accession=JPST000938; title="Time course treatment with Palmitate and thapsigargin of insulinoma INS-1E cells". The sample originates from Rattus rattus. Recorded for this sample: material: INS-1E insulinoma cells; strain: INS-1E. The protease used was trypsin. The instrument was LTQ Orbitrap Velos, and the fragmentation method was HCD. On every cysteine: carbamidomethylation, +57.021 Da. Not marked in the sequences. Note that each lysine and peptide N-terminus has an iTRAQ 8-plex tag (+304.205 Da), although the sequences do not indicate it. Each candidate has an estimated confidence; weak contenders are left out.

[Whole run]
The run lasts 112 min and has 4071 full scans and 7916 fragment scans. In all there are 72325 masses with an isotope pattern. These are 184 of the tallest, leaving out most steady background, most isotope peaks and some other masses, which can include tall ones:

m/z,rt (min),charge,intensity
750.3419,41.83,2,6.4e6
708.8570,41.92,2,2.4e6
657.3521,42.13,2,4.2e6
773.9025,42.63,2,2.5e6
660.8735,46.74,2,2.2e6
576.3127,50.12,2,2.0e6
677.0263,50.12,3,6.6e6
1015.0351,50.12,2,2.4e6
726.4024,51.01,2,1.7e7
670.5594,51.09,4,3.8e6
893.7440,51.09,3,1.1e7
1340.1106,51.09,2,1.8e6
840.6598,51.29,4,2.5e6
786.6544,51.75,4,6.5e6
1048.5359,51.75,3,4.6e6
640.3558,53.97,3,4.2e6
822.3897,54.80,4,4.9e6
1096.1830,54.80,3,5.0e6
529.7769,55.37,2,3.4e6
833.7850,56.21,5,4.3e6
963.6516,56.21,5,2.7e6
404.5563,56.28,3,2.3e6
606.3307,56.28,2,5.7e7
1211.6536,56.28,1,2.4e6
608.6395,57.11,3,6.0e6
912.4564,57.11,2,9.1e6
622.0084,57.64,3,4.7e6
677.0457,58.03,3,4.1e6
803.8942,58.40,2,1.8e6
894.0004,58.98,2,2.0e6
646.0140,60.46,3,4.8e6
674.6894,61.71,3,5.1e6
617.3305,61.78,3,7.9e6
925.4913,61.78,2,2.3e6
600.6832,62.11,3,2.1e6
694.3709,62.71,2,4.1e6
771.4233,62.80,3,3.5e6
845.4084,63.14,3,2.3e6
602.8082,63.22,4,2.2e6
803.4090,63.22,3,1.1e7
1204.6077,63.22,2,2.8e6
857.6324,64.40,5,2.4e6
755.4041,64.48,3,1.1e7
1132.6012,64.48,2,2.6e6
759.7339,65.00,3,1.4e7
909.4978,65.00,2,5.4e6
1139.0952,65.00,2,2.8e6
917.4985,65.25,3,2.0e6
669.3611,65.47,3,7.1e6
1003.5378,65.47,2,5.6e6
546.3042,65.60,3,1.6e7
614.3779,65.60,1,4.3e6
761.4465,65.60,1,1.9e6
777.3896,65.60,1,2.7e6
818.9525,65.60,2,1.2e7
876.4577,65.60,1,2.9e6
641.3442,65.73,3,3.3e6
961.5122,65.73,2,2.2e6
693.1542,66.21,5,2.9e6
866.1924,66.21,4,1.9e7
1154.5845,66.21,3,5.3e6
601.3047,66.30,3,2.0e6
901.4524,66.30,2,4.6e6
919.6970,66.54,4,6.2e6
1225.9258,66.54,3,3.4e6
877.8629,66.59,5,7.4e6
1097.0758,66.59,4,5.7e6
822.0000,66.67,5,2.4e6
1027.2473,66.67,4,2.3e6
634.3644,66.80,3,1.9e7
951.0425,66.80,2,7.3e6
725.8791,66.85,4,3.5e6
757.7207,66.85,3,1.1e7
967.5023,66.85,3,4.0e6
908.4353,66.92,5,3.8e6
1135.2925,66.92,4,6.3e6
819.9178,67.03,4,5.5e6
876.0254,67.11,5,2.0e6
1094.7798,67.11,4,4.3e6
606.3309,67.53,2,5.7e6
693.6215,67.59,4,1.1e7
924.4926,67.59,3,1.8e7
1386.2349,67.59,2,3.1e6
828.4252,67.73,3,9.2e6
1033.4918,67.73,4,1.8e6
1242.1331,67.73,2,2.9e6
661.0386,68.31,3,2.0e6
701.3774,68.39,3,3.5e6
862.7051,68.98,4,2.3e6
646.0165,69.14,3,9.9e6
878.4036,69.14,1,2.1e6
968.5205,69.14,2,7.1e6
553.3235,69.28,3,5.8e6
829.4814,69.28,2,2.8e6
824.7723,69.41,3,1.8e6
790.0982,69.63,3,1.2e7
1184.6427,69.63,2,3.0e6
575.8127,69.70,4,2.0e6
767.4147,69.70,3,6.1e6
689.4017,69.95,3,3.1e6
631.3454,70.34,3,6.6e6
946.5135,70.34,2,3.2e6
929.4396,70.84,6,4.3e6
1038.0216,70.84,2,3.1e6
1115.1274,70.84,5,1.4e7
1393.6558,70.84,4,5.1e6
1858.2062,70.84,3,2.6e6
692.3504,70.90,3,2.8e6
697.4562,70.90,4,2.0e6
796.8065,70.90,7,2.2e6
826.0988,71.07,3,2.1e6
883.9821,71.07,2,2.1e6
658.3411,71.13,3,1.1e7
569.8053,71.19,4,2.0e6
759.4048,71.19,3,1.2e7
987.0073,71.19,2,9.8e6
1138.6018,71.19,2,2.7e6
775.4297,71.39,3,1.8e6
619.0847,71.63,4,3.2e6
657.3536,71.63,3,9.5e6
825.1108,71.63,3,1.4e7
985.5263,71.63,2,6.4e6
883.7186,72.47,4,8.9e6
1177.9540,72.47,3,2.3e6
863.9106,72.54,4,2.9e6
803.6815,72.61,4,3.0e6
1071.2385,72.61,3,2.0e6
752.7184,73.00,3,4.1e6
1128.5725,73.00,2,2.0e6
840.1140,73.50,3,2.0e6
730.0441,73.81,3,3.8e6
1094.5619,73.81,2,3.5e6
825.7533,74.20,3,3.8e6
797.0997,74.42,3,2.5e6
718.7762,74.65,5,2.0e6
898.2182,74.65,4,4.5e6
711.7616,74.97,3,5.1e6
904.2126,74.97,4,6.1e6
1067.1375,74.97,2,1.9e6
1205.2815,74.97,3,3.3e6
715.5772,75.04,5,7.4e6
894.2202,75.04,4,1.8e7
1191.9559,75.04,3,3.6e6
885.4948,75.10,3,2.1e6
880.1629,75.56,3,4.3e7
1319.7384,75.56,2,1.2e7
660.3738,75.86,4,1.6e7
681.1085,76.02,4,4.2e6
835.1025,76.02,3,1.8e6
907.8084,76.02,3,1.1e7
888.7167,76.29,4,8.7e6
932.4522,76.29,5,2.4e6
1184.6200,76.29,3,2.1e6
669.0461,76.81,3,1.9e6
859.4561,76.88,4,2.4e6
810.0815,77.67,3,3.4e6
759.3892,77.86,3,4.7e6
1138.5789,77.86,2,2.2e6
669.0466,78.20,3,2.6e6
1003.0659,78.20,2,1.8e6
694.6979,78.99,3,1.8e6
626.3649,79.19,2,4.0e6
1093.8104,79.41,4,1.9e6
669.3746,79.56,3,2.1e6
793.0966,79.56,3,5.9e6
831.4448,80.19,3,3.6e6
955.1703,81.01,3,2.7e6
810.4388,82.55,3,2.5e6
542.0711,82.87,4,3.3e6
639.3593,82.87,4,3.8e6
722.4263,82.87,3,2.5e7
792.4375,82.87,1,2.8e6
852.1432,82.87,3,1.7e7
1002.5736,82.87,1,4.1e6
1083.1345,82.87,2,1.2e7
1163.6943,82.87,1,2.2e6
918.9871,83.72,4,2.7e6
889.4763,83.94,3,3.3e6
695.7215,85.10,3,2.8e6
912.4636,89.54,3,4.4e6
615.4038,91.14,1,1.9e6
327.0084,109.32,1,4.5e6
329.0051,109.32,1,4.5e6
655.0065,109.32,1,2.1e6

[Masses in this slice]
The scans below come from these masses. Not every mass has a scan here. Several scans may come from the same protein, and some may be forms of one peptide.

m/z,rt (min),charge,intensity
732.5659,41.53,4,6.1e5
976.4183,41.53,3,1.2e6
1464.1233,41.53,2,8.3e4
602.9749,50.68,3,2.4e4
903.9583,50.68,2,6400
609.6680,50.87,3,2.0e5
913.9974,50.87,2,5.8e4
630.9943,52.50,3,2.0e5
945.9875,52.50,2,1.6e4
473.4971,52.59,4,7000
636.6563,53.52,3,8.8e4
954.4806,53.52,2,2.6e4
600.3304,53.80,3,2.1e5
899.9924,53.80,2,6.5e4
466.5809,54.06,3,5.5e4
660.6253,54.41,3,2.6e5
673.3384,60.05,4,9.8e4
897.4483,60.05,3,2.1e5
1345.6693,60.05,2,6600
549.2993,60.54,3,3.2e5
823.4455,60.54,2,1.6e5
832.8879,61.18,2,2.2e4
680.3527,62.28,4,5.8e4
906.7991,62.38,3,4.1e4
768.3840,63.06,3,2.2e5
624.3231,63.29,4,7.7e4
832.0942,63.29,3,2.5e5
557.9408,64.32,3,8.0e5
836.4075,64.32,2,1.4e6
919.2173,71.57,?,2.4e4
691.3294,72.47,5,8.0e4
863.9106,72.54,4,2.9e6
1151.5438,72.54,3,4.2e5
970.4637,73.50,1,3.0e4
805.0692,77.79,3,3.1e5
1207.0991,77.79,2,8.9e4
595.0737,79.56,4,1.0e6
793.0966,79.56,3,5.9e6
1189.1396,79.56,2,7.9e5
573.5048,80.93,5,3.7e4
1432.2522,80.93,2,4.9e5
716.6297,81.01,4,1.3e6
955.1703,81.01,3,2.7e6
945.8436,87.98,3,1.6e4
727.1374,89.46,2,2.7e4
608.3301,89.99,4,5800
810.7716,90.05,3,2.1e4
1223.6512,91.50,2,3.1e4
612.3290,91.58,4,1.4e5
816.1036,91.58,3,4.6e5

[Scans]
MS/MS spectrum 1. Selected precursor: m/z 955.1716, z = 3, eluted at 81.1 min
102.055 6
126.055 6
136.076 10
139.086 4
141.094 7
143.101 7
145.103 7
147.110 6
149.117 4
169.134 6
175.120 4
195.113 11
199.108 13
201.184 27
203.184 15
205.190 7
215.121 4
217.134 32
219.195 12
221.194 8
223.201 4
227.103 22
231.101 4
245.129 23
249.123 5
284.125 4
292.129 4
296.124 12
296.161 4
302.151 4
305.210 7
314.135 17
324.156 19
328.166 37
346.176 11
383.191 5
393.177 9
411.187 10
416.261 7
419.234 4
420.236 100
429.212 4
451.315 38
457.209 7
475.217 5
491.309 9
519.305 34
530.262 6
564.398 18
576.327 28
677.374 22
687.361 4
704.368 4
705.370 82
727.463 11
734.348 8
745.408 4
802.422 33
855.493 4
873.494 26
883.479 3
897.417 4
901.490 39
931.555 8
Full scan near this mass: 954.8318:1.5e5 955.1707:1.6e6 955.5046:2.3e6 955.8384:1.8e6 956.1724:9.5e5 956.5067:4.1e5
Best hit: DVGEPVPFTEPPESFGFYIK
Match probability: 0.99
Assignments: 102.055 -> immonium E | 136.076 -> immonium Y | 195.113 -> internal PP | 199.108 -> internal EP-CO | 217.134 -> internal PF-CO | 227.103 -> internal EP | 231.101 -> internal TE | 245.129 -> internal PF | 249.123 -> internal FT | 284.125 -> internal GEP | 292.129 -> internal SFG | 296.124 -> internal PES-H2O | 305.210 -> intact tag | 314.135 -> internal PES | 324.156 -> internal EPP | 328.166 -> internal PFT-H2O | 346.176 -> internal PFT | 383.191 -> internal VGEP | 411.187 -> internal PPES | 420.236 -> b1 | 451.315 -> y1 | 475.217 -> internal PFTE | 491.309 -> a2 | 519.305 -> b2 | 564.398 -> y2 | 576.327 -> b3 | 677.374 -> a4 | 687.361 -> b4-H2O | 705.370 -> b4 | 727.463 -> y3 | 802.422 -> b5 | 873.494 -> a6 | 883.479 -> b6-H2O | 901.490 -> b6 | 931.555 -> y5

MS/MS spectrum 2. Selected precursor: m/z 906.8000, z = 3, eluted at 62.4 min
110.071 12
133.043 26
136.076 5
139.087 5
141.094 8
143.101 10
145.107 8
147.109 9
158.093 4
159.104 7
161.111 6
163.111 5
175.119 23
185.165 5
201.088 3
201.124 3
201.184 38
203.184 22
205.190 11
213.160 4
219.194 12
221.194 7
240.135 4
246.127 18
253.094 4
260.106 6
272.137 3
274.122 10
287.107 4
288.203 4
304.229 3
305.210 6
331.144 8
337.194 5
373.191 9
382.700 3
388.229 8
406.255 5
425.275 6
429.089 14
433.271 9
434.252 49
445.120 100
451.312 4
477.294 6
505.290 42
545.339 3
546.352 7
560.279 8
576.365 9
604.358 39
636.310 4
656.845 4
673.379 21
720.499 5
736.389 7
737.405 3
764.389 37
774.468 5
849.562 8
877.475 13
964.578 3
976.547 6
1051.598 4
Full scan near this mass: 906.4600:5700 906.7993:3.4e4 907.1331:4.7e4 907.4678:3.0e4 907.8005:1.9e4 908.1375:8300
Best hit: EAVCIVLSDDTCSDEKIR
Match probability: 0.99
Assignments: 133.043 -> immonium C(cam) | 158.093 -> y1-NH3 | 175.119 -> y1 | 288.203 -> y2 | 305.210 -> intact tag | 331.144 -> internal AVC | 373.191 -> internal VCI | 406.255 -> a1 | 425.275 -> y4²⁺ | 434.252 -> b1 | 477.294 -> a2 | 505.290 -> b2 | 576.365 -> a3 | 604.358 -> b3 | 656.845 -> y8²⁺ | 720.499 -> y3 | 736.389 -> a4 | 737.405 -> a4 13C | 764.389 -> b4 | 877.475 -> b5 | 964.578 -> y5 | 976.547 -> b6 | 1051.598 -> y6

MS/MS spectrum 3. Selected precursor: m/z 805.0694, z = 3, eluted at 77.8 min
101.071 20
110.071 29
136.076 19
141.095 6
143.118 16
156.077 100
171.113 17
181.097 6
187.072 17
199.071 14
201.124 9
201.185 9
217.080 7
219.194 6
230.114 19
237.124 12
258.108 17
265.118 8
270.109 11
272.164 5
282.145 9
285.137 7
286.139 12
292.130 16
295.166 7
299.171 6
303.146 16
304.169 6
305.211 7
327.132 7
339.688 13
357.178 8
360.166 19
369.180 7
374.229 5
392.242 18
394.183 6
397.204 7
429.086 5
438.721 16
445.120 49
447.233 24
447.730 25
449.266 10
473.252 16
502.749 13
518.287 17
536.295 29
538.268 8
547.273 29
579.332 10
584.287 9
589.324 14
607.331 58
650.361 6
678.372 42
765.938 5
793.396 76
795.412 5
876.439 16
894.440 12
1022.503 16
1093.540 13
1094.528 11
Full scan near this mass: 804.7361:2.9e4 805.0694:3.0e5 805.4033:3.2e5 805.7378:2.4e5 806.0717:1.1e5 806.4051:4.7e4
Best hit: SGSAADTQAVADAVTYQLGFH
Match probability: 0.99
Assignments: 101.071 -> immonium Q | 110.071 -> immonium H | 136.076 -> immonium Y | 143.118 -> internal AV-CO | 156.077 -> y1 | 171.113 -> internal AV | 187.072 -> internal AD | 199.071 -> internal DT-H2O | 201.124 -> internal VT | 217.080 -> internal DT | 230.114 -> internal TQ | 237.124 -> y4²⁺ | 258.108 -> internal AAD | 265.118 -> internal TY | 272.164 -> internal AVT | 285.137 -> y2-H2O | 286.139 -> internal VAD | 292.130 -> internal YQ | 299.171 -> internal QAV | 303.146 -> y2 | 305.211 -> intact tag | 357.178 -> internal AVAD | 360.166 -> y3 | 392.242 -> b1 | 449.266 -> b2 | 473.252 -> y4 | 536.295 -> b3 | 579.332 -> a4 | 584.287 -> y5-NH3 | 589.324 -> b4-H2O | 607.331 -> b4 | 678.372 -> b5 | 793.396 -> b6 | 876.439 -> b7-H2O | 894.440 -> b7 | 1022.503 -> b8 | 1093.540 -> b9 | 1094.528 -> b9 13C

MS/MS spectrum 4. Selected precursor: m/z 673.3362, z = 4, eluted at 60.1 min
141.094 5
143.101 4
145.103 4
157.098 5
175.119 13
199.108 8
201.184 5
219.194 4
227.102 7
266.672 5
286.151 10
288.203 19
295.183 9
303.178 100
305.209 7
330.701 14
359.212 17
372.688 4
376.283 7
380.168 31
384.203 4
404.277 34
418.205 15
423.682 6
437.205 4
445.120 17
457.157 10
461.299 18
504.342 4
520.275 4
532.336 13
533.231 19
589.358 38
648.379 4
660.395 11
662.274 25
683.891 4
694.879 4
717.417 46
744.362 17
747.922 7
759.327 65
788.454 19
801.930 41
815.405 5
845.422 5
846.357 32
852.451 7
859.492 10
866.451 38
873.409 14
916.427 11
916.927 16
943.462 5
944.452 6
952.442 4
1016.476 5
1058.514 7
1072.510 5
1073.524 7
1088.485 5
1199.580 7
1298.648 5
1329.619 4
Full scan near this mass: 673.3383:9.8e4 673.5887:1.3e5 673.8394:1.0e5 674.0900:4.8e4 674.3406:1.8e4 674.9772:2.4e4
Best hit: VGAGAGAAPFREVDEISPEDDQR
Match probability: 0.99
Assignments: 175.119 -> y1 | 199.108 -> internal PE-CO | 227.102 -> internal PE | 286.151 -> y2-NH3 | 303.178 -> y2 | 305.209 -> intact tag | 376.283 -> a1 | 380.168 -> y6²⁺ | 404.277 -> b1 | 418.205 -> y3 | 423.682 -> y7²⁺ | 457.157 -> internal PEDD | 461.299 -> b2 | 504.342 -> a3 | 532.336 -> b3 | 533.231 -> y4 | 589.358 -> b4 | 660.395 -> b5 | 662.274 -> y5 | 694.879 -> b12²⁺ | 717.417 -> b6 | 744.362 -> internal PFREVD | 759.327 -> y6 | 788.454 -> b7 | 801.930 -> b14²⁺ | 846.357 -> y7 | 859.492 -> b8 | 866.451 -> b15²⁺ | 916.427 -> y15²⁺ | 916.927 -> y15²⁺ 13C | 1088.485 -> y9

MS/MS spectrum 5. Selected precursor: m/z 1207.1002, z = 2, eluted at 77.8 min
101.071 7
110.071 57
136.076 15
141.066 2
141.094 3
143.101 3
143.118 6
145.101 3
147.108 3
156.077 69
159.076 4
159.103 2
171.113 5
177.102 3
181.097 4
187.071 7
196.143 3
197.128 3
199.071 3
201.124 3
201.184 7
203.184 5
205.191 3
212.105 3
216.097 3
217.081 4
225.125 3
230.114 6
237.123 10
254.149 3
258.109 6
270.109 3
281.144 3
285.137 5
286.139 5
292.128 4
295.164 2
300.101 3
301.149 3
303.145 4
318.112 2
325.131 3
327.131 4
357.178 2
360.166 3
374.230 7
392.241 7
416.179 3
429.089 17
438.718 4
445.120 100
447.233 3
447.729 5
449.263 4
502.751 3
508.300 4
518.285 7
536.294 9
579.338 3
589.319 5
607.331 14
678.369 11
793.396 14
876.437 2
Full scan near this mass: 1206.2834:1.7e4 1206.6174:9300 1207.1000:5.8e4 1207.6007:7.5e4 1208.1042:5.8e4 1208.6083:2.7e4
The same neutral mass as scan 3, in a different charge state and at about the same time. Shared peaks include that scan's b2, b3, b4, b5, b6, y1, y2 and y3.
Best hit: SGSAADTQAVADAVTYQLGFH
Match probability: 0.90
Assignments: 101.071 -> immonium Q | 110.071 -> immonium H | 136.076 -> immonium Y | 141.066 -> internal SA-H2O | 143.118 -> internal AV-CO | 156.077 -> y1 | 159.076 -> internal SA | 171.113 -> internal AV | 187.071 -> internal AD | 199.071 -> internal DT-H2O | 201.124 -> internal VT | 212.105 -> internal TQ-H2O | 216.097 -> internal GSA | 217.081 -> internal DT | 230.114 -> internal TQ | 258.109 -> internal AAD | 285.137 -> y2-H2O | 286.139 -> internal VAD | 292.128 -> internal YQ | 301.149 -> internal TQA | 303.145 -> y2 | 357.178 -> internal AVAD | 360.166 -> y3 | 392.241 -> b1 | 416.179 -> internal ADTQ | 449.263 -> b2 | 508.300 -> a3 | 518.285 -> b3-H2O | 536.294 -> b3 | 579.338 -> a4 | 589.319 -> b4-H2O | 607.331 -> b4 | 678.369 -> b5 | 793.396 -> b6 | 876.437 -> b7-H2O

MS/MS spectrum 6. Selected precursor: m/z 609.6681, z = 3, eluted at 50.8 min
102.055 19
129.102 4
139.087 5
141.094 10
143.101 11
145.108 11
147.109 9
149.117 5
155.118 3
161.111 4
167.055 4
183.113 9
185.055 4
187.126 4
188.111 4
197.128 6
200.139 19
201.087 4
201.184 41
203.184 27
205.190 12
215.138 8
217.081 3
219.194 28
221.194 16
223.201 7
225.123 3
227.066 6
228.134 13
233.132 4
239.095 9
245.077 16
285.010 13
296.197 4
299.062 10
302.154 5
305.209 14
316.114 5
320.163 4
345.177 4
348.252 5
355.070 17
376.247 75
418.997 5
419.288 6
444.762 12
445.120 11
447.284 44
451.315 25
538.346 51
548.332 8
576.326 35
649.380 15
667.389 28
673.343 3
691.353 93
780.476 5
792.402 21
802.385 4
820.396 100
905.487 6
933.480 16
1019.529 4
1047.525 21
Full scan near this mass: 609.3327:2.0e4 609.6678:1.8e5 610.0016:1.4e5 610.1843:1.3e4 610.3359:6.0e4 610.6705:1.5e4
Best hit: AAEDELNIESK
Match probability: 0.99
Assignments: 102.055 -> immonium E | 200.139 -> internal LN-CO | 201.087 -> internal AE | 217.081 -> internal ES | 227.066 -> internal ED-H2O | 228.134 -> internal LN | 245.077 -> internal ED | 305.209 -> intact tag | 316.114 -> internal AED | 348.252 -> a1 | 376.247 -> b1 | 419.288 -> a2 | 447.284 -> b2 | 451.315 -> y1 | 538.346 -> y2 | 548.332 -> a3 | 576.326 -> b3 | 649.380 -> y3-H2O | 667.389 -> y3 | 673.343 -> b4-H2O | 691.353 -> b4 | 780.476 -> y4 | 792.402 -> a5 | 802.385 -> b5-H2O | 820.396 -> b5 | 905.487 -> a6 | 933.480 -> b6 | 1019.529 -> a7 | 1047.525 -> b7

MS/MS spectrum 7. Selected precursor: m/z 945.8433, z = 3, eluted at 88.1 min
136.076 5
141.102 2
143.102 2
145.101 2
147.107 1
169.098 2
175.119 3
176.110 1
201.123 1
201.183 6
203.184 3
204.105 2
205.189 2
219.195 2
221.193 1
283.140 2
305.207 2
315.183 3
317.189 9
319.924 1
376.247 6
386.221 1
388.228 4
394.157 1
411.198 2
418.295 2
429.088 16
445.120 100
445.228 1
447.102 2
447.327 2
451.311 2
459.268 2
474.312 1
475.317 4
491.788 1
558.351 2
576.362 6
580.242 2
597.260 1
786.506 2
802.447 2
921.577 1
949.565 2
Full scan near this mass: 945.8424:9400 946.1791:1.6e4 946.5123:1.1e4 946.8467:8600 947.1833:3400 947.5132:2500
Best hit: AVTPLYPANQADIIFDITEGNLR
Match probability: 0.90
Assignments: 136.076 -> immonium Y | 175.119 -> y1 | 305.207 -> intact tag | 376.247 -> b1 | 447.327 -> a2 | 459.268 -> y4 | 475.317 -> b2 | 558.351 -> b3-H2O | 576.362 -> b3 | 786.506 -> b5 | 802.447 -> y7 | 921.577 -> a6 | 949.565 -> b6

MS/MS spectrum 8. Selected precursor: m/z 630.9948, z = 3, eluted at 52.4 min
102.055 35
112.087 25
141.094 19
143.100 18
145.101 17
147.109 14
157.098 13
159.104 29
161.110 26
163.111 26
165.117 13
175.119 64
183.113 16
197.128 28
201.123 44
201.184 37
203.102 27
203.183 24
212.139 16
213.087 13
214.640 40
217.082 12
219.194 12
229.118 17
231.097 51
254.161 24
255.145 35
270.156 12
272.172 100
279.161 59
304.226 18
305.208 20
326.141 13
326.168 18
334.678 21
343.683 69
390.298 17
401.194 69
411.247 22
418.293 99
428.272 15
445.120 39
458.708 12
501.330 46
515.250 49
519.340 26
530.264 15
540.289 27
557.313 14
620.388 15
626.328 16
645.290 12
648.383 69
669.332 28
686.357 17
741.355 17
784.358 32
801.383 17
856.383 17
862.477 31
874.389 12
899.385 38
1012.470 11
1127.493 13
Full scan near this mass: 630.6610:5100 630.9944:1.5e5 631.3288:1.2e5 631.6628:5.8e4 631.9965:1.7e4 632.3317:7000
Best hit: LTEVDIDDEERPR
Match probability: 0.99
Assignments: 102.055 -> immonium E | 112.087 -> immonium R-NH3 | 175.119 -> y1 | 201.123 -> internal EV-CO | 203.102 -> internal TE-CO | 213.087 -> internal TE-H2O | 214.640 -> y3²⁺ | 229.118 -> internal EV | 231.097 -> internal TE | 254.161 -> y2-H2O | 255.145 -> y2-NH3 | 270.156 -> y4-H2O²⁺ | 272.172 -> y2 | 279.161 -> y4²⁺ | 305.208 -> intact tag | 334.678 -> y5-H2O²⁺ | 343.683 -> y5²⁺ | 390.298 -> a1 | 401.194 -> y6²⁺ | 411.247 -> y3-NH3 | 418.293 -> b1 | 428.272 -> y3 | 458.708 -> y7²⁺ | 501.330 -> b2-H2O | 515.250 -> y8²⁺ | 519.340 -> b2 | 540.289 -> y4-NH3 | 557.313 -> y4 | 620.388 -> a3 | 648.383 -> b3 | 669.332 -> y5-NH3 | 686.357 -> y5 | 784.358 -> y6-NH3 | 801.383 -> y6 | 862.477 -> b5 | 899.385 -> y7-NH3 | 1012.470 -> y8-NH3 | 1127.493 -> y9-NH3

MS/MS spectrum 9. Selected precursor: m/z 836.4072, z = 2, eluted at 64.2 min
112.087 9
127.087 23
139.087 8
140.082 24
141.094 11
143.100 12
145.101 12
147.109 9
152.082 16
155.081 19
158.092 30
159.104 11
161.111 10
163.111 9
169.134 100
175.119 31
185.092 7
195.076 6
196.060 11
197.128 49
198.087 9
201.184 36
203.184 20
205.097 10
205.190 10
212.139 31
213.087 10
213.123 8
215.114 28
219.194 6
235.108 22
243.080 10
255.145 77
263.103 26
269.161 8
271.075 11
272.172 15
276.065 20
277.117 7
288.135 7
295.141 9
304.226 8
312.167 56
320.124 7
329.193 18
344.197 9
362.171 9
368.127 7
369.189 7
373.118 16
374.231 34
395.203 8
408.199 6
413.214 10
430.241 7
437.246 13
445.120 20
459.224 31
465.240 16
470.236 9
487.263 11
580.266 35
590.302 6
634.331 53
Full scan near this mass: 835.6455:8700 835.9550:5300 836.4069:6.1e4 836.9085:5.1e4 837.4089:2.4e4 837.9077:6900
Best hit: CDPVFDFGTGPR
Match probability: 0.99
Assignments: 112.087 -> immonium R-NH3 | 158.092 -> y1-NH3 | 175.119 -> y1 | 255.145 -> y2-NH3 | 272.172 -> y2 | 312.167 -> y3-NH3 | 320.124 -> internal DFG | 329.193 -> y3 | 344.197 -> internal PVF | 362.171 -> internal VFD | 413.214 -> y4-NH3 | 430.241 -> y4 | 437.246 -> a1 | 459.224 -> internal DPVF | 465.240 -> b1 | 470.236 -> y5-NH3 | 487.263 -> y5 | 580.266 -> b2 | 634.331 -> y6

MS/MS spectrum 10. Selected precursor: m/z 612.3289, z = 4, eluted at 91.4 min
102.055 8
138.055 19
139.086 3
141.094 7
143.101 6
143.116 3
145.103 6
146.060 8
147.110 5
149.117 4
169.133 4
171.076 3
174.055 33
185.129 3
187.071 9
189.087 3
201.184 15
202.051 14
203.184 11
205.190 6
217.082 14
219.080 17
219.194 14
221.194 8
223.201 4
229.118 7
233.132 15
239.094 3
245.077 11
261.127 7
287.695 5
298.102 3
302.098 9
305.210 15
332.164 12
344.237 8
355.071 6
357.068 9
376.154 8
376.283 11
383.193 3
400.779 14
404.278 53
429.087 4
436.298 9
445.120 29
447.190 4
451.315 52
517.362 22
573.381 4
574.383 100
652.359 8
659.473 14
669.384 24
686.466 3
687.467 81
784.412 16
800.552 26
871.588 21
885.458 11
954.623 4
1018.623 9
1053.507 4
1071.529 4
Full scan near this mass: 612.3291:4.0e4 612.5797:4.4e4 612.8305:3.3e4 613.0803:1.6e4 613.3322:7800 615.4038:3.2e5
Best hit: VLGILAM[Oxidation]IDEGETDW[Dioxidation]K
Match probability: 0.90
Assignments: 102.055 -> immonium E | 185.129 -> internal LA | 187.071 -> internal EG | 189.087 -> internal TD-CO | 217.082 -> internal TD | 219.080 -> internal AM[Oxidation] | 229.118 -> internal ID | 233.132 -> internal M[Oxidation]I-CO | 245.077 -> internal DE | 261.127 -> internal M[Oxidation]I | 302.098 -> internal DEG | 305.210 -> intact tag | 332.164 -> internal LAM[Oxidation] | 376.154 -> internal M[Oxidation]ID | 376.283 -> a1 | 404.278 -> b1 | 447.190 -> internal AM[Oxidation]ID | 451.315 -> y1 | 517.362 -> b2 | 574.383 -> b3 | 652.359 -> y2-NH3 | 659.473 -> a4 | 669.384 -> y2 | 687.467 -> b4 | 784.412 -> y3 | 800.552 -> b5 | 871.588 -> b6 | 885.458 -> y4 | 954.623 -> b7-CH4SO | 1018.623 -> b7 | 1053.507 -> y6-H2O | 1071.529 -> y6

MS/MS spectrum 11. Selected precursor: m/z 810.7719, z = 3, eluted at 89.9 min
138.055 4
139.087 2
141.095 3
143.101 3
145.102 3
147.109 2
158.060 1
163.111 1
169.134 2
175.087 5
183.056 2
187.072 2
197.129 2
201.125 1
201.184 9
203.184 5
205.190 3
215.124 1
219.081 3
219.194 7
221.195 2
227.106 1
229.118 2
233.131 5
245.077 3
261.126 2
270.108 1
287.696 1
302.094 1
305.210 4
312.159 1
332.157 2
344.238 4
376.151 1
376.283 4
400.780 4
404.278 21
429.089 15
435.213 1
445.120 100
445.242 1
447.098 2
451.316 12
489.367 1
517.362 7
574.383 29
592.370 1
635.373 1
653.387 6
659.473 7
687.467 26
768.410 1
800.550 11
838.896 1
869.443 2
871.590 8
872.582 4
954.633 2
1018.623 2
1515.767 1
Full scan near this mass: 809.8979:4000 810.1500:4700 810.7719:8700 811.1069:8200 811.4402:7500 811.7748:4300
Compared with scan 10, the neutral mass is about 15.99 Da lighter. Shared peaks include scan 10's b1, b2, b3, b4, b5, b6, b7 and y1. Shifted by that mass: that scan's y2 to 653.387, y3 to 768.410.
Best hit: VLGILAM[Oxidation]IDEGETDW[Oxidation]K
Match probability: 0.90
Assignments: 302.094 -> internal DEG | 305.210 -> intact tag | 332.157 -> internal LAM[Oxidation] | 376.151 -> internal M[Oxidation]ID | 376.283 -> a1 | 404.278 -> b1 | 445.242 -> internal ILAM[Oxidation] | 451.316 -> y1 | 489.367 -> a2 | 517.362 -> b2 | 574.383 -> b3 | 635.373 -> y2-H2O | 653.387 -> y2 | 659.473 -> a4 | 687.467 -> b4 | 768.410 -> y3 | 800.550 -> b5 | 871.590 -> b6 | 872.582 -> b6 13C | 954.633 -> b7-CH4SO | 1018.623 -> b7

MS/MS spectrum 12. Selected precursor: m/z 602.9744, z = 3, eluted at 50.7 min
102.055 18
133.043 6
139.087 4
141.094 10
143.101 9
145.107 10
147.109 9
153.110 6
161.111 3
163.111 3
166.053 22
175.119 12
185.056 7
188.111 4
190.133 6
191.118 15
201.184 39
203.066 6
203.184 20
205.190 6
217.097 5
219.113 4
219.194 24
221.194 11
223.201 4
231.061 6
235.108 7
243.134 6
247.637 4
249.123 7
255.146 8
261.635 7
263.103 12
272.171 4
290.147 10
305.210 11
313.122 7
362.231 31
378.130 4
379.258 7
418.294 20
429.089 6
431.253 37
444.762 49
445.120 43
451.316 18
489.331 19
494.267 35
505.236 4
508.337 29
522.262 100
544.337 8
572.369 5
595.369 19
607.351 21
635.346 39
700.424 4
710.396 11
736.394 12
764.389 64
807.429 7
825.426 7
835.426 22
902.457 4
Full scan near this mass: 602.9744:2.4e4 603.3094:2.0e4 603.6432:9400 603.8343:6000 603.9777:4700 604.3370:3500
Best hit: GCIEAFDDSGK
Match probability: 0.99
Assignments: 102.055 -> immonium E | 133.043 -> immonium C(cam) | 185.056 -> internal DS-H2O | 191.118 -> internal AF-CO | 203.066 -> internal DS | 219.113 -> internal AF | 231.061 -> internal DD | 235.108 -> internal FD-CO | 243.134 -> internal IE | 263.103 -> internal FD | 305.210 -> intact tag | 362.231 -> b1 | 378.130 -> internal FDD | 451.316 -> y1 | 494.267 -> a2 | 508.337 -> y2 | 522.262 -> b2 | 595.369 -> y3 | 607.351 -> a3 | 635.346 -> b3 | 710.396 -> y4 | 736.394 -> a4 | 764.389 -> b4 | 807.429 -> a5 | 825.426 -> y5 | 835.426 -> b5

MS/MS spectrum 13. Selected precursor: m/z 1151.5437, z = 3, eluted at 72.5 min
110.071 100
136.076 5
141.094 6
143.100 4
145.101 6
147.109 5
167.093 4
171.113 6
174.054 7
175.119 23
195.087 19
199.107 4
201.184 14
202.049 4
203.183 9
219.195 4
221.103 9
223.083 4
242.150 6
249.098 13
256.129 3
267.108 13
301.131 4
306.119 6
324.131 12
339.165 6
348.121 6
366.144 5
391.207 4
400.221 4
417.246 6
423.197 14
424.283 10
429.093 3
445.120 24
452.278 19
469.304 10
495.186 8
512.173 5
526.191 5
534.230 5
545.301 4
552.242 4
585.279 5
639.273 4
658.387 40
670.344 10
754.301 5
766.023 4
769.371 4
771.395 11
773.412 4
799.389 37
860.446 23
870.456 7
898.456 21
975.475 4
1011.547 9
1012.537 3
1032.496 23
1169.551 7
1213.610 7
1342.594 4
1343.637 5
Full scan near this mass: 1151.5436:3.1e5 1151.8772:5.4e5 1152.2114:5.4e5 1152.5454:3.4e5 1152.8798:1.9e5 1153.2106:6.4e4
Best hit: FW[Dioxidation]EVISDEHGIDPTGTYHGDSDLQLER
Match probability: 0.90
Assignments: 110.071 -> immonium H | 136.076 -> immonium Y | 167.093 -> internal HG-CO | 171.113 -> internal GI | 175.119 -> y1 | 195.087 -> internal HG | 199.107 -> internal PT | 242.150 -> internal LQ | 249.098 -> internal EH-H2O | 256.129 -> internal PTG | 267.108 -> internal EH | 301.131 -> internal YH | 306.119 -> internal EHG-H2O | 324.131 -> internal EHG | 348.121 -> internal W[Dioxidation]E | 400.221 -> y3-NH3 | 417.246 -> y3 | 423.197 -> internal HGID | 424.283 -> a1 | 452.278 -> b1 | 545.301 -> y4 | 585.279 -> y10²⁺ | 658.387 -> y5 | 670.344 -> b2 | 771.395 -> a3 | 773.412 -> y6 | 799.389 -> b3 | 860.446 -> y7 | 870.456 -> a4 | 898.456 -> b4 | 975.475 -> y8 | 1011.547 -> b5 | 1012.537 -> b5 13C | 1032.496 -> y9 | 1169.551 -> y10 | 1213.610 -> b7

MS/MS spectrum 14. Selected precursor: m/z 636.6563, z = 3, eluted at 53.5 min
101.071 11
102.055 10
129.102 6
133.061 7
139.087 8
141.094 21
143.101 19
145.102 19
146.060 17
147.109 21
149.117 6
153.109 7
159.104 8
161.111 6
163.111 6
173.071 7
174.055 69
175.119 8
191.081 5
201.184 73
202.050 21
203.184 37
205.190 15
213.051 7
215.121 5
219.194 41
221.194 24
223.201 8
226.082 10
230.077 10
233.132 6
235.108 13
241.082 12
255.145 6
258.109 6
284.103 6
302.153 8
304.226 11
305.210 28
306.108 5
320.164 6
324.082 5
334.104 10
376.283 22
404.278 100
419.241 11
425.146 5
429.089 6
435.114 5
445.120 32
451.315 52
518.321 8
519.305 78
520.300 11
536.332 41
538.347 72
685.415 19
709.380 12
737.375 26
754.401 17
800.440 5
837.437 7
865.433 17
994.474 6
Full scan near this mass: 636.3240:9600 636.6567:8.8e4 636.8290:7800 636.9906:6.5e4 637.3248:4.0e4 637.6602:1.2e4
Best hit: VDW[Dioxidation]QENDFSK
Match probability: 0.90
Assignments: 101.071 -> immonium Q | 102.055 -> immonium E | 305.210 -> intact tag | 376.283 -> a1 | 404.278 -> b1 | 451.315 -> y1 | 519.305 -> b2 | 520.300 -> b2 13C | 538.347 -> y2 | 685.415 -> y3 | 709.380 -> a3 | 737.375 -> b3 | 800.440 -> y4 | 837.437 -> a4 | 865.433 -> b4 | 994.474 -> b5

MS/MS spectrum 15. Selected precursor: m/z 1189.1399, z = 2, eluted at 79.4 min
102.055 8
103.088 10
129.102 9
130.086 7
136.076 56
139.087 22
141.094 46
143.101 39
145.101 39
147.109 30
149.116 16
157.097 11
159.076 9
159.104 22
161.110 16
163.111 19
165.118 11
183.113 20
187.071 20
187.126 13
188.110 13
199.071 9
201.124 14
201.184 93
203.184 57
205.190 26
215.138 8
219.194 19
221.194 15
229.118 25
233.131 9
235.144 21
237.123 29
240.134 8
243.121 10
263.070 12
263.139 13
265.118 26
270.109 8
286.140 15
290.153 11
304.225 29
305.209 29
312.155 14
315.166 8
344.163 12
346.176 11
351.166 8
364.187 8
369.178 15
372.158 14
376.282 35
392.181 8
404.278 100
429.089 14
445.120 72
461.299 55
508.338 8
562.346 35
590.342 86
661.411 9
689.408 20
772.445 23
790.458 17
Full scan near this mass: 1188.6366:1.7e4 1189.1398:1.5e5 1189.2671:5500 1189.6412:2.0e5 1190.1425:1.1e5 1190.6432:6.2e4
Best hit: VGEVTYVELLM[Oxidation]DAEGK
Match probability: 0.90
Assignments: 102.055 -> immonium E | 136.076 -> immonium Y | 286.140 -> internal GEV | 305.209 -> intact tag | 346.176 -> internal VTY-H2O | 364.187 -> internal VTY | 376.282 -> a1 | 392.181 -> internal YVE | 404.278 -> b1 | 461.299 -> b2 | 508.338 -> y2 | 562.346 -> a3 | 590.342 -> b3 | 661.411 -> a4 | 689.408 -> b4 | 772.445 -> b5-H2O | 790.458 -> b5

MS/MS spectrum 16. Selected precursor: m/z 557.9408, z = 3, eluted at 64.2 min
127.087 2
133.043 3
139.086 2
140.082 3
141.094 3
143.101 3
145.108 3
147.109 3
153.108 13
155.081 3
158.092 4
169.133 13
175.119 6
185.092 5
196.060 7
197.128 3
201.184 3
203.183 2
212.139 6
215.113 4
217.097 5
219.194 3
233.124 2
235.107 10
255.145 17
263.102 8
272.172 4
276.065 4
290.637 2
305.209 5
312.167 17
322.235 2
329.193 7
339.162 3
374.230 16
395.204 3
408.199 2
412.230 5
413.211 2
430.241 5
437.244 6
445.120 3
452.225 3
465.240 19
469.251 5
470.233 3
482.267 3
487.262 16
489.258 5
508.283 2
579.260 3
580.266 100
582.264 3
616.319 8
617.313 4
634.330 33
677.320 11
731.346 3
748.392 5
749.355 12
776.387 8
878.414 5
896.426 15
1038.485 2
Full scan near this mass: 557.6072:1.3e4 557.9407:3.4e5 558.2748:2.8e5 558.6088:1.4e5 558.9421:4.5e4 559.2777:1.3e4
The same neutral mass as scan 9, in a different charge state and at about the same time. Recurring here: scan 9's b1, b2, y1, y2, y3, y4, y5 and y6.
Best hit: CDPVFDFGTGPR
Match probability: 0.99
Assignments: 127.087 -> internal GP-CO | 133.043 -> immonium C(cam) | 155.081 -> internal GP | 158.092 -> y1-NH3 | 169.133 -> internal PV-CO | 175.119 -> y1 | 197.128 -> internal PV | 235.107 -> internal FD-CO | 255.145 -> y2-NH3 | 263.102 -> internal FD | 272.172 -> y2 | 305.209 -> intact tag | 312.167 -> y3-NH3 | 329.193 -> y3 | 412.230 -> y4-H2O | 413.211 -> y4-NH3 | 430.241 -> y4 | 437.244 -> a1 | 465.240 -> b1 | 469.251 -> y5-H2O | 470.233 -> y5-NH3 | 487.262 -> y5 | 580.266 -> b2 | 616.319 -> y6-H2O | 617.313 -> y6-H2O 13C | 634.330 -> y6 | 677.320 -> b3 | 731.346 -> y7-H2O | 748.392 -> a4 | 749.355 -> y7 | 776.387 -> b4 | 878.414 -> y8-H2O | 896.426 -> y8 | 1038.485 -> b6

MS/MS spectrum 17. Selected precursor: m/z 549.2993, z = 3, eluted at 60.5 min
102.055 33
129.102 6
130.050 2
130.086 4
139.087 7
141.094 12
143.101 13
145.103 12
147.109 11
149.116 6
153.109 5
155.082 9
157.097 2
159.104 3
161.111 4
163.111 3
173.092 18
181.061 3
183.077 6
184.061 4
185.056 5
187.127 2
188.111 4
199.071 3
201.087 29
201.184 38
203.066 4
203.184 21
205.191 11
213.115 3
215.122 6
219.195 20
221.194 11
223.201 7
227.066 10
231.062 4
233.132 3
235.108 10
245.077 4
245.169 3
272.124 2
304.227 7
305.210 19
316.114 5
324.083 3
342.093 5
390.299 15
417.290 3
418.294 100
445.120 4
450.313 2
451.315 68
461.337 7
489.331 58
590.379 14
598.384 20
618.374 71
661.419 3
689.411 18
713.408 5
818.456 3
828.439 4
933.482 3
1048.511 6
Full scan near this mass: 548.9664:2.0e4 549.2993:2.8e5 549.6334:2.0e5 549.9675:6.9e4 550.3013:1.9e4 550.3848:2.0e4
Best hit: LAEAEDDFK
Match probability: 0.99
Assignments: 102.055 -> immonium E | 173.092 -> internal AE-CO | 183.077 -> internal AE-H2O | 201.087 -> internal AE | 203.066 -> internal DD-CO | 227.066 -> internal ED-H2O | 231.062 -> internal DD | 245.077 -> internal ED | 272.124 -> internal AEA | 305.210 -> intact tag | 316.114 -> internal AED | 390.299 -> a1 | 418.294 -> b1 | 451.315 -> y1 | 461.337 -> a2 | 489.331 -> b2 | 590.379 -> a3 | 598.384 -> y2 | 618.374 -> b3 | 661.419 -> a4 | 689.411 -> b4 | 713.408 -> y3 | 818.456 -> b5 | 828.439 -> y4 | 933.482 -> b6 | 1048.511 -> b7

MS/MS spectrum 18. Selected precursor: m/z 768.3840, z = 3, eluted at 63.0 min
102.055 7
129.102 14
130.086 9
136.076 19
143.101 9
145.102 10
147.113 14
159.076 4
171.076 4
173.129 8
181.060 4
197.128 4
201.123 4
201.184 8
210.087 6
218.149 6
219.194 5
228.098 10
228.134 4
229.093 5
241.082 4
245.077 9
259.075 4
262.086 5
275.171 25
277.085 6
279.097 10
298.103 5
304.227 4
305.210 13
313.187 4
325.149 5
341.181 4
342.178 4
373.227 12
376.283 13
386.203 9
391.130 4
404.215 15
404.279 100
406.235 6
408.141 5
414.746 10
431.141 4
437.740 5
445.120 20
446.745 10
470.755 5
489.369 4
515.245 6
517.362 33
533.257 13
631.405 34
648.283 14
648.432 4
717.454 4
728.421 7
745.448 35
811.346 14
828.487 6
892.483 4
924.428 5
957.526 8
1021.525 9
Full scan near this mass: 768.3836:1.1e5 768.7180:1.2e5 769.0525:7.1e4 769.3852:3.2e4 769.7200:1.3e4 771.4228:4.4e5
Best hit: unknown

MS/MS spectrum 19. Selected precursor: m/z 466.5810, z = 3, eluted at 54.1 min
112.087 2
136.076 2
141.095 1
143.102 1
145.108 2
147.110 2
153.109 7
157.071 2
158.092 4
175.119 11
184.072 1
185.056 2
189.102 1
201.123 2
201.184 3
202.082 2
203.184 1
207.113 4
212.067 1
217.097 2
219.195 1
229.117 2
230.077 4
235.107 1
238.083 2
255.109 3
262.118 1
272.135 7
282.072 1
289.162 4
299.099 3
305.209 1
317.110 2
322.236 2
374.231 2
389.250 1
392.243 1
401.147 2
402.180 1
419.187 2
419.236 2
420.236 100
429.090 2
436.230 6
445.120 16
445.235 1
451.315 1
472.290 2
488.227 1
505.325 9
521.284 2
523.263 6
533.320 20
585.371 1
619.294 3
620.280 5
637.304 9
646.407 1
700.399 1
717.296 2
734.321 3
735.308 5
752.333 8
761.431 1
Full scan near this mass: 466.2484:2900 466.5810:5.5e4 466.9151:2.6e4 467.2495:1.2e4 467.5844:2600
Best hit: DLIDNSFNR
Match probability: 0.99
Assignments: 112.087 -> immonium R-NH3 | 158.092 -> y1-NH3 | 175.119 -> y1 | 184.072 -> internal NS-H2O | 201.123 -> internal ID-CO | 202.082 -> internal NS | 207.113 -> internal SF-CO | 217.097 -> internal SF-H2O | 229.117 -> internal ID | 230.077 -> internal DN | 235.107 -> internal SF | 262.118 -> internal FN | 272.135 -> y2-NH3 | 289.162 -> y2 | 299.099 -> internal DNS-H2O | 305.209 -> intact tag | 317.110 -> internal DNS | 392.243 -> a1 | 420.236 -> b1 | 436.230 -> y3 | 505.325 -> a2 | 523.263 -> y4 | 533.320 -> b2 | 619.294 -> y5-H2O | 620.280 -> y5-NH3 | 637.304 -> y5 | 646.407 -> b3 | 734.321 -> y6-H2O | 735.308 -> y6-NH3 | 752.333 -> y6 | 761.431 -> b4

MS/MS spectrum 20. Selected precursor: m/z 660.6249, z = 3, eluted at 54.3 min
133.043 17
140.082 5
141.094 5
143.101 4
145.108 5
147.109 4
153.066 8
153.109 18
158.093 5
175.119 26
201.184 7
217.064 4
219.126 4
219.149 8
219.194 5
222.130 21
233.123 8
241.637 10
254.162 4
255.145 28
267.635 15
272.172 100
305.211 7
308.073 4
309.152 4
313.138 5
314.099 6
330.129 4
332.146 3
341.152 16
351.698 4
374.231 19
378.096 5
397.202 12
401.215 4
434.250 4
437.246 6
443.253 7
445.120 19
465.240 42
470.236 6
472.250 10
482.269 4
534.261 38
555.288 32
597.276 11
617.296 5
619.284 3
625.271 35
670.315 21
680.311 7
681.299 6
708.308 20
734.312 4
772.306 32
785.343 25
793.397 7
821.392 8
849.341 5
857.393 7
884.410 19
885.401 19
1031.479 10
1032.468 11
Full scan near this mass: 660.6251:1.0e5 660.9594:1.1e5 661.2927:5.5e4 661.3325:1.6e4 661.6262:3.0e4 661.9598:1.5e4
Best hit: CCM[Oxidation]LFVDDM[Oxidation]AEPR
Match probability: 0.99
Assignments: 133.043 -> immonium C(cam) | 158.093 -> y1-NH3 | 175.119 -> y1 | 254.162 -> y2-H2O | 255.145 -> y2-NH3 | 272.172 -> y2 | 305.211 -> intact tag | 308.073 -> internal CM[Oxidation] | 330.129 -> internal VDD | 378.096 -> internal DDM[Oxidation] | 401.215 -> y3 | 437.246 -> a1 | 465.240 -> b1 | 472.250 -> y4 | 555.288 -> y5-CH4SO | 597.276 -> a2 | 619.284 -> y5 | 625.271 -> b2 | 670.315 -> y6-CH4SO | 708.308 -> b3-CH4SO | 734.312 -> y6 | 772.306 -> b3 | 785.343 -> y7-CH4SO | 821.392 -> b4-CH4SO | 849.341 -> y7 | 857.393 -> a4 | 884.410 -> y8-CH4SO | 885.401 -> b4 | 1031.479 -> y9-CH4SO | 1032.468 -> b5

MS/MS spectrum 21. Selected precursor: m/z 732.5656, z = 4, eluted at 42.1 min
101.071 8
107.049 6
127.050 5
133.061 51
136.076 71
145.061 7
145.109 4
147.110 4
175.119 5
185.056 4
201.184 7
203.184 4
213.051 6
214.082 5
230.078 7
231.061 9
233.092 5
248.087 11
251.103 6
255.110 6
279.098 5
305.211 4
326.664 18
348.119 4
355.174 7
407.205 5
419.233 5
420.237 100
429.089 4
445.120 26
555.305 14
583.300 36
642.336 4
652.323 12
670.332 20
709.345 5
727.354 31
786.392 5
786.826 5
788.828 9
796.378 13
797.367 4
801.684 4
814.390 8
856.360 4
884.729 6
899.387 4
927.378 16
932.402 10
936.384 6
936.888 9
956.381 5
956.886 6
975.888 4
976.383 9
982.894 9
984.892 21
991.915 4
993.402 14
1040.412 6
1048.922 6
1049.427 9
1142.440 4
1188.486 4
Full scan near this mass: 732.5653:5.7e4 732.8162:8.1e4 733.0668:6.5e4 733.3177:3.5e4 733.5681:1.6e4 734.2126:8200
Best hit: DYSGSQGGYDRYSGGNYRDNYDN
Match probability: 0.99
Assignments: 101.071 -> immonium Q | 127.050 -> internal SG-H2O | 133.061 -> y1 | 136.076 -> immonium Y | 145.061 -> internal SG | 230.078 -> y2-H2O | 231.061 -> y2-NH3 | 233.092 -> internal YS-H2O | 248.087 -> y2 | 251.103 -> internal YS | 279.098 -> internal YD | 305.211 -> intact tag | 407.205 -> internal RYS | 420.237 -> b1 | 555.305 -> a2 | 583.300 -> b2 | 642.336 -> a3 | 652.323 -> b3-H2O | 670.332 -> b3 | 709.345 -> b4-H2O | 727.354 -> b4 | 786.392 -> a5 | 788.828 -> y13-NH3²⁺ | 796.378 -> b5-H2O | 801.684 -> b19³⁺ | 814.390 -> b5 | 899.387 -> b14²⁺ | 927.378 -> y15-H2O²⁺ | 932.402 -> b22³⁺ | 936.384 -> y15²⁺ | 936.888 -> y15²⁺ 13C | 956.381 -> y16-NH3²⁺ | 956.886 -> y16-NH3²⁺ 13C | 984.892 -> y17-NH3²⁺ | 993.402 -> y17²⁺ | 1048.922 -> y18-NH3²⁺ | 1049.427 -> y18-NH3²⁺ 13C

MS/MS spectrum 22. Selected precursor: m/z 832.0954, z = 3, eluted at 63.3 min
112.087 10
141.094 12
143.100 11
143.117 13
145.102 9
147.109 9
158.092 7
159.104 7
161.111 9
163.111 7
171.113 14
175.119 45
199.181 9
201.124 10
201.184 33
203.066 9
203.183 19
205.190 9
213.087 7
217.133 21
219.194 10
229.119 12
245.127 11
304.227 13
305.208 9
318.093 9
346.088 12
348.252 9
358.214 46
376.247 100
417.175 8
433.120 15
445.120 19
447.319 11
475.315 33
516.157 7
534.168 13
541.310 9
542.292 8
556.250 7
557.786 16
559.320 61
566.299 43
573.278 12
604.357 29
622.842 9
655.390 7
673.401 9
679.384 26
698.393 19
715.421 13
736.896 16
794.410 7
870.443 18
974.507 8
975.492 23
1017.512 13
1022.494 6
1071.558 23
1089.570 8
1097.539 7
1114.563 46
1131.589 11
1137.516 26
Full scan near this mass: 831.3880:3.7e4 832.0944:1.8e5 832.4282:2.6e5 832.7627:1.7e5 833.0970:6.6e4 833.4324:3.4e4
Best hit: AVETSDDDLIPFGDRPTVSR
Match probability: 0.99
Assignments: 112.087 -> immonium R-NH3 | 158.092 -> y1-NH3 | 175.119 -> y1 | 201.124 -> internal TV | 203.066 -> internal SD | 229.119 -> internal VE | 245.127 -> y2-NH3 | 305.208 -> intact tag | 318.093 -> internal SDD | 346.088 -> internal DDD | 348.252 -> a1 | 358.214 -> y6²⁺ | 376.247 -> b1 | 417.175 -> internal PFGD | 433.120 -> internal SDDD | 447.319 -> a2 | 475.315 -> b2 | 541.310 -> y5-H2O | 542.292 -> y5-NH3 | 557.786 -> y10-NH3²⁺ | 559.320 -> y5 | 566.299 -> y10²⁺ | 573.278 -> internal PFGDR | 604.357 -> b3 | 622.842 -> y11²⁺ | 679.384 -> y12²⁺ | 698.393 -> y6-NH3 | 715.421 -> y6 | 736.896 -> y13²⁺ | 794.410 -> y14²⁺ | 870.443 -> y8-NH3 | 1017.512 -> y9-NH3 | 1022.494 -> b7 | 1114.563 -> y10-NH3 | 1131.589 -> y10 | 1137.516 -> b8

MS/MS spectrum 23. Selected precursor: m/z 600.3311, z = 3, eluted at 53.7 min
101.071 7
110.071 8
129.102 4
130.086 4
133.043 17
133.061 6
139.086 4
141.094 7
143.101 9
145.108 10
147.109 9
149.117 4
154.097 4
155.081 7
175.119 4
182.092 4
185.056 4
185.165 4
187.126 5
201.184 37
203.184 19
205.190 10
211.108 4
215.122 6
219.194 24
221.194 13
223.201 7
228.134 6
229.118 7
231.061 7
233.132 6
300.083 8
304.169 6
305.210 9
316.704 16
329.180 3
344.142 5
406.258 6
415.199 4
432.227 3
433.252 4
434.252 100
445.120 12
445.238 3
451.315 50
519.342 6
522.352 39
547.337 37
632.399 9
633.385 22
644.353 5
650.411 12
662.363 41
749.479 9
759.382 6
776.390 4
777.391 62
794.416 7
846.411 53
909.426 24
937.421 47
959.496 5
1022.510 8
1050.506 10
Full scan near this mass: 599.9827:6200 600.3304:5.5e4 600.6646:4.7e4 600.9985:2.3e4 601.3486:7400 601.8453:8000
Best hit: EIDDCLVQAK
Match probability: 0.99
Assignments: 101.071 -> immonium Q | 133.043 -> immonium C(cam) | 228.134 -> internal VQ | 229.118 -> internal ID | 231.061 -> internal DD | 305.210 -> intact tag | 344.142 -> internal IDD | 406.258 -> a1 | 434.252 -> b1 | 451.315 -> y1 | 519.342 -> a2 | 522.352 -> y2 | 547.337 -> b2 | 632.399 -> y3-H2O | 633.385 -> y3-NH3 | 644.353 -> b3-H2O | 650.411 -> y3 | 662.363 -> b3 | 749.479 -> y4 | 759.382 -> b4-H2O | 777.391 -> b4 | 909.426 -> a5 | 937.421 -> b5 | 1022.510 -> a6 | 1050.506 -> b6

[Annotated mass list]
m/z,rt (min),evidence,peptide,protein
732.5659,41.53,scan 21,DYSGSQGGYDRYSGGNYRDNYDN,Rbm3
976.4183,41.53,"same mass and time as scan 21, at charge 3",DYSGSQGGYDRYSGGNYRDNYDN,Rbm3
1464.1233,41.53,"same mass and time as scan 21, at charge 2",DYSGSQGGYDRYSGGNYRDNYDN,Rbm3
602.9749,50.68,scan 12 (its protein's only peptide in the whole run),GCIEAFDDSGK,Rasgrp2 (rests on one peptide)
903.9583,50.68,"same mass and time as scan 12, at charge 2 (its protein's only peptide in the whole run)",GCIEAFDDSGK,Rasgrp2 (rests on one peptide)
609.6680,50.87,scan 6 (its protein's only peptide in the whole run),AAEDELNIESK,Spg7 (rests on one peptide)
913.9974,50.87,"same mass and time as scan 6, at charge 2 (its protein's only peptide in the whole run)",AAEDELNIESK,Spg7 (rests on one peptide)
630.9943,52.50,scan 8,LTEVDIDDEERPR,Cwc27
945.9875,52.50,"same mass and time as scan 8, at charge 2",LTEVDIDDEERPR,Cwc27
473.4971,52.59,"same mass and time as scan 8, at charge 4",LTEVDIDDEERPR,Cwc27
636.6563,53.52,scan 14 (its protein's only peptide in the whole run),VDW[Dioxidation]QENDFSK,Acaca (rests on one peptide)
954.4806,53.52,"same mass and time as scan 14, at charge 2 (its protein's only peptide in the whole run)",VDW[Dioxidation]QENDFSK,Acaca (rests on one peptide)
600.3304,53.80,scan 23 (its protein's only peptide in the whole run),EIDDCLVQAK,Reep1 (rests on one peptide)
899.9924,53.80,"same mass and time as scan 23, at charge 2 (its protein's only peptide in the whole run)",EIDDCLVQAK,Reep1 (rests on one peptide)
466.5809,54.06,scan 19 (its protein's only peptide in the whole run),DLIDNSFNR,Ftsj3 (rests on one peptide)
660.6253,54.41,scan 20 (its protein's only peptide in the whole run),CCM[Oxidation]LFVDDM[Oxidation]AEPR,Ccar2 (rests on one peptide)
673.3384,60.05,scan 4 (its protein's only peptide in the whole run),VGAGAGAAPFREVDEISPEDDQR,Rbm15 (rests on one peptide)
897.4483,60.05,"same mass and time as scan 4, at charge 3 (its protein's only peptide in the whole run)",VGAGAGAAPFREVDEISPEDDQR,Rbm15 (rests on one peptide)
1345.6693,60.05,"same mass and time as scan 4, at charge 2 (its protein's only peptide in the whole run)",VGAGAGAAPFREVDEISPEDDQR,Rbm15 (rests on one peptide)
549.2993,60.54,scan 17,LAEAEDDFK,Dnajc3
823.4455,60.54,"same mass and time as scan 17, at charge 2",LAEAEDDFK,Dnajc3
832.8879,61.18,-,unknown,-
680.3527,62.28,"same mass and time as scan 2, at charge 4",EAVCIVLSDDTCSDEKIR,Vcp
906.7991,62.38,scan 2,EAVCIVLSDDTCSDEKIR,Vcp
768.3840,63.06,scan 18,unknown,-
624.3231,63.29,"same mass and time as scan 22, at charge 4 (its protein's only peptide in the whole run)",AVETSDDDLIPFGDRPTVSR,Rc3h1 (rests on one peptide)
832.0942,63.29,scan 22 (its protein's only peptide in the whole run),AVETSDDDLIPFGDRPTVSR,Rc3h1 (rests on one peptide)
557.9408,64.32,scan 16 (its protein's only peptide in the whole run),CDPVFDFGTGPR,Eif2a (rests on one peptide)
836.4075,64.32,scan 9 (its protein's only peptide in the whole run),CDPVFDFGTGPR,Eif2a (rests on one peptide)
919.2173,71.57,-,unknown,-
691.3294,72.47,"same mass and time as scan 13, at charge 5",FW[Dioxidation]EVISDEHGIDPTGTYHGDSDLQLER,Tubb4b
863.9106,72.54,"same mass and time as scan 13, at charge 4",FW[Dioxidation]EVISDEHGIDPTGTYHGDSDLQLER,Tubb4b
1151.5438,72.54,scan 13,FW[Dioxidation]EVISDEHGIDPTGTYHGDSDLQLER,Tubb4b
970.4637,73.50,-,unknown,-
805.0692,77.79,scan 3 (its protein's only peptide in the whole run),SGSAADTQAVADAVTYQLGFH,Psmb6 (rests on one peptide)
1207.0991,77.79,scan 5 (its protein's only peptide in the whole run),SGSAADTQAVADAVTYQLGFH,Psmb6 (rests on one peptide)
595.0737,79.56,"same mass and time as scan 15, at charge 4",VGEVTYVELLM[Oxidation]DAEGK,Hnrnpm
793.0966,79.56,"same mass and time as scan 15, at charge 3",VGEVTYVELLM[Oxidation]DAEGK,Hnrnpm
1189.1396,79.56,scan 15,VGEVTYVELLM[Oxidation]DAEGK,Hnrnpm
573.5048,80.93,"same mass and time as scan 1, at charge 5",DVGEPVPFTEPPESFGFYIK,Lrpprc
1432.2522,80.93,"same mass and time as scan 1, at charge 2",DVGEPVPFTEPPESFGFYIK,Lrpprc
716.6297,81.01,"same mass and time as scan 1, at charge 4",DVGEPVPFTEPPESFGFYIK,Lrpprc
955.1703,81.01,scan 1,DVGEPVPFTEPPESFGFYIK,Lrpprc
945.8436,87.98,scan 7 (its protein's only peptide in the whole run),AVTPLYPANQADIIFDITEGNLR,Fbln1 (rests on one peptide)
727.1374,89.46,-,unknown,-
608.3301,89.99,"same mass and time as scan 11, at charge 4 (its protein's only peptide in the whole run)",VLGILAM[Oxidation]IDEGETDW[Oxidation]K,Ppa1 (rests on one peptide)
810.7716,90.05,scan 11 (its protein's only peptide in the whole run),VLGILAM[Oxidation]IDEGETDW[Oxidation]K,Ppa1 (rests on one peptide)
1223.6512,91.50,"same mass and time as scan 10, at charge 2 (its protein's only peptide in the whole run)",VLGILAM[Oxidation]IDEGETDW[Dioxidation]K,Ppa1 (rests on one peptide)
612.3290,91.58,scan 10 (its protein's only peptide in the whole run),VLGILAM[Oxidation]IDEGETDW[Dioxidation]K,Ppa1 (rests on one peptide)
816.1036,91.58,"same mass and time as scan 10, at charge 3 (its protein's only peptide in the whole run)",VLGILAM[Oxidation]IDEGETDW[Dioxidation]K,Ppa1 (rests on one peptide)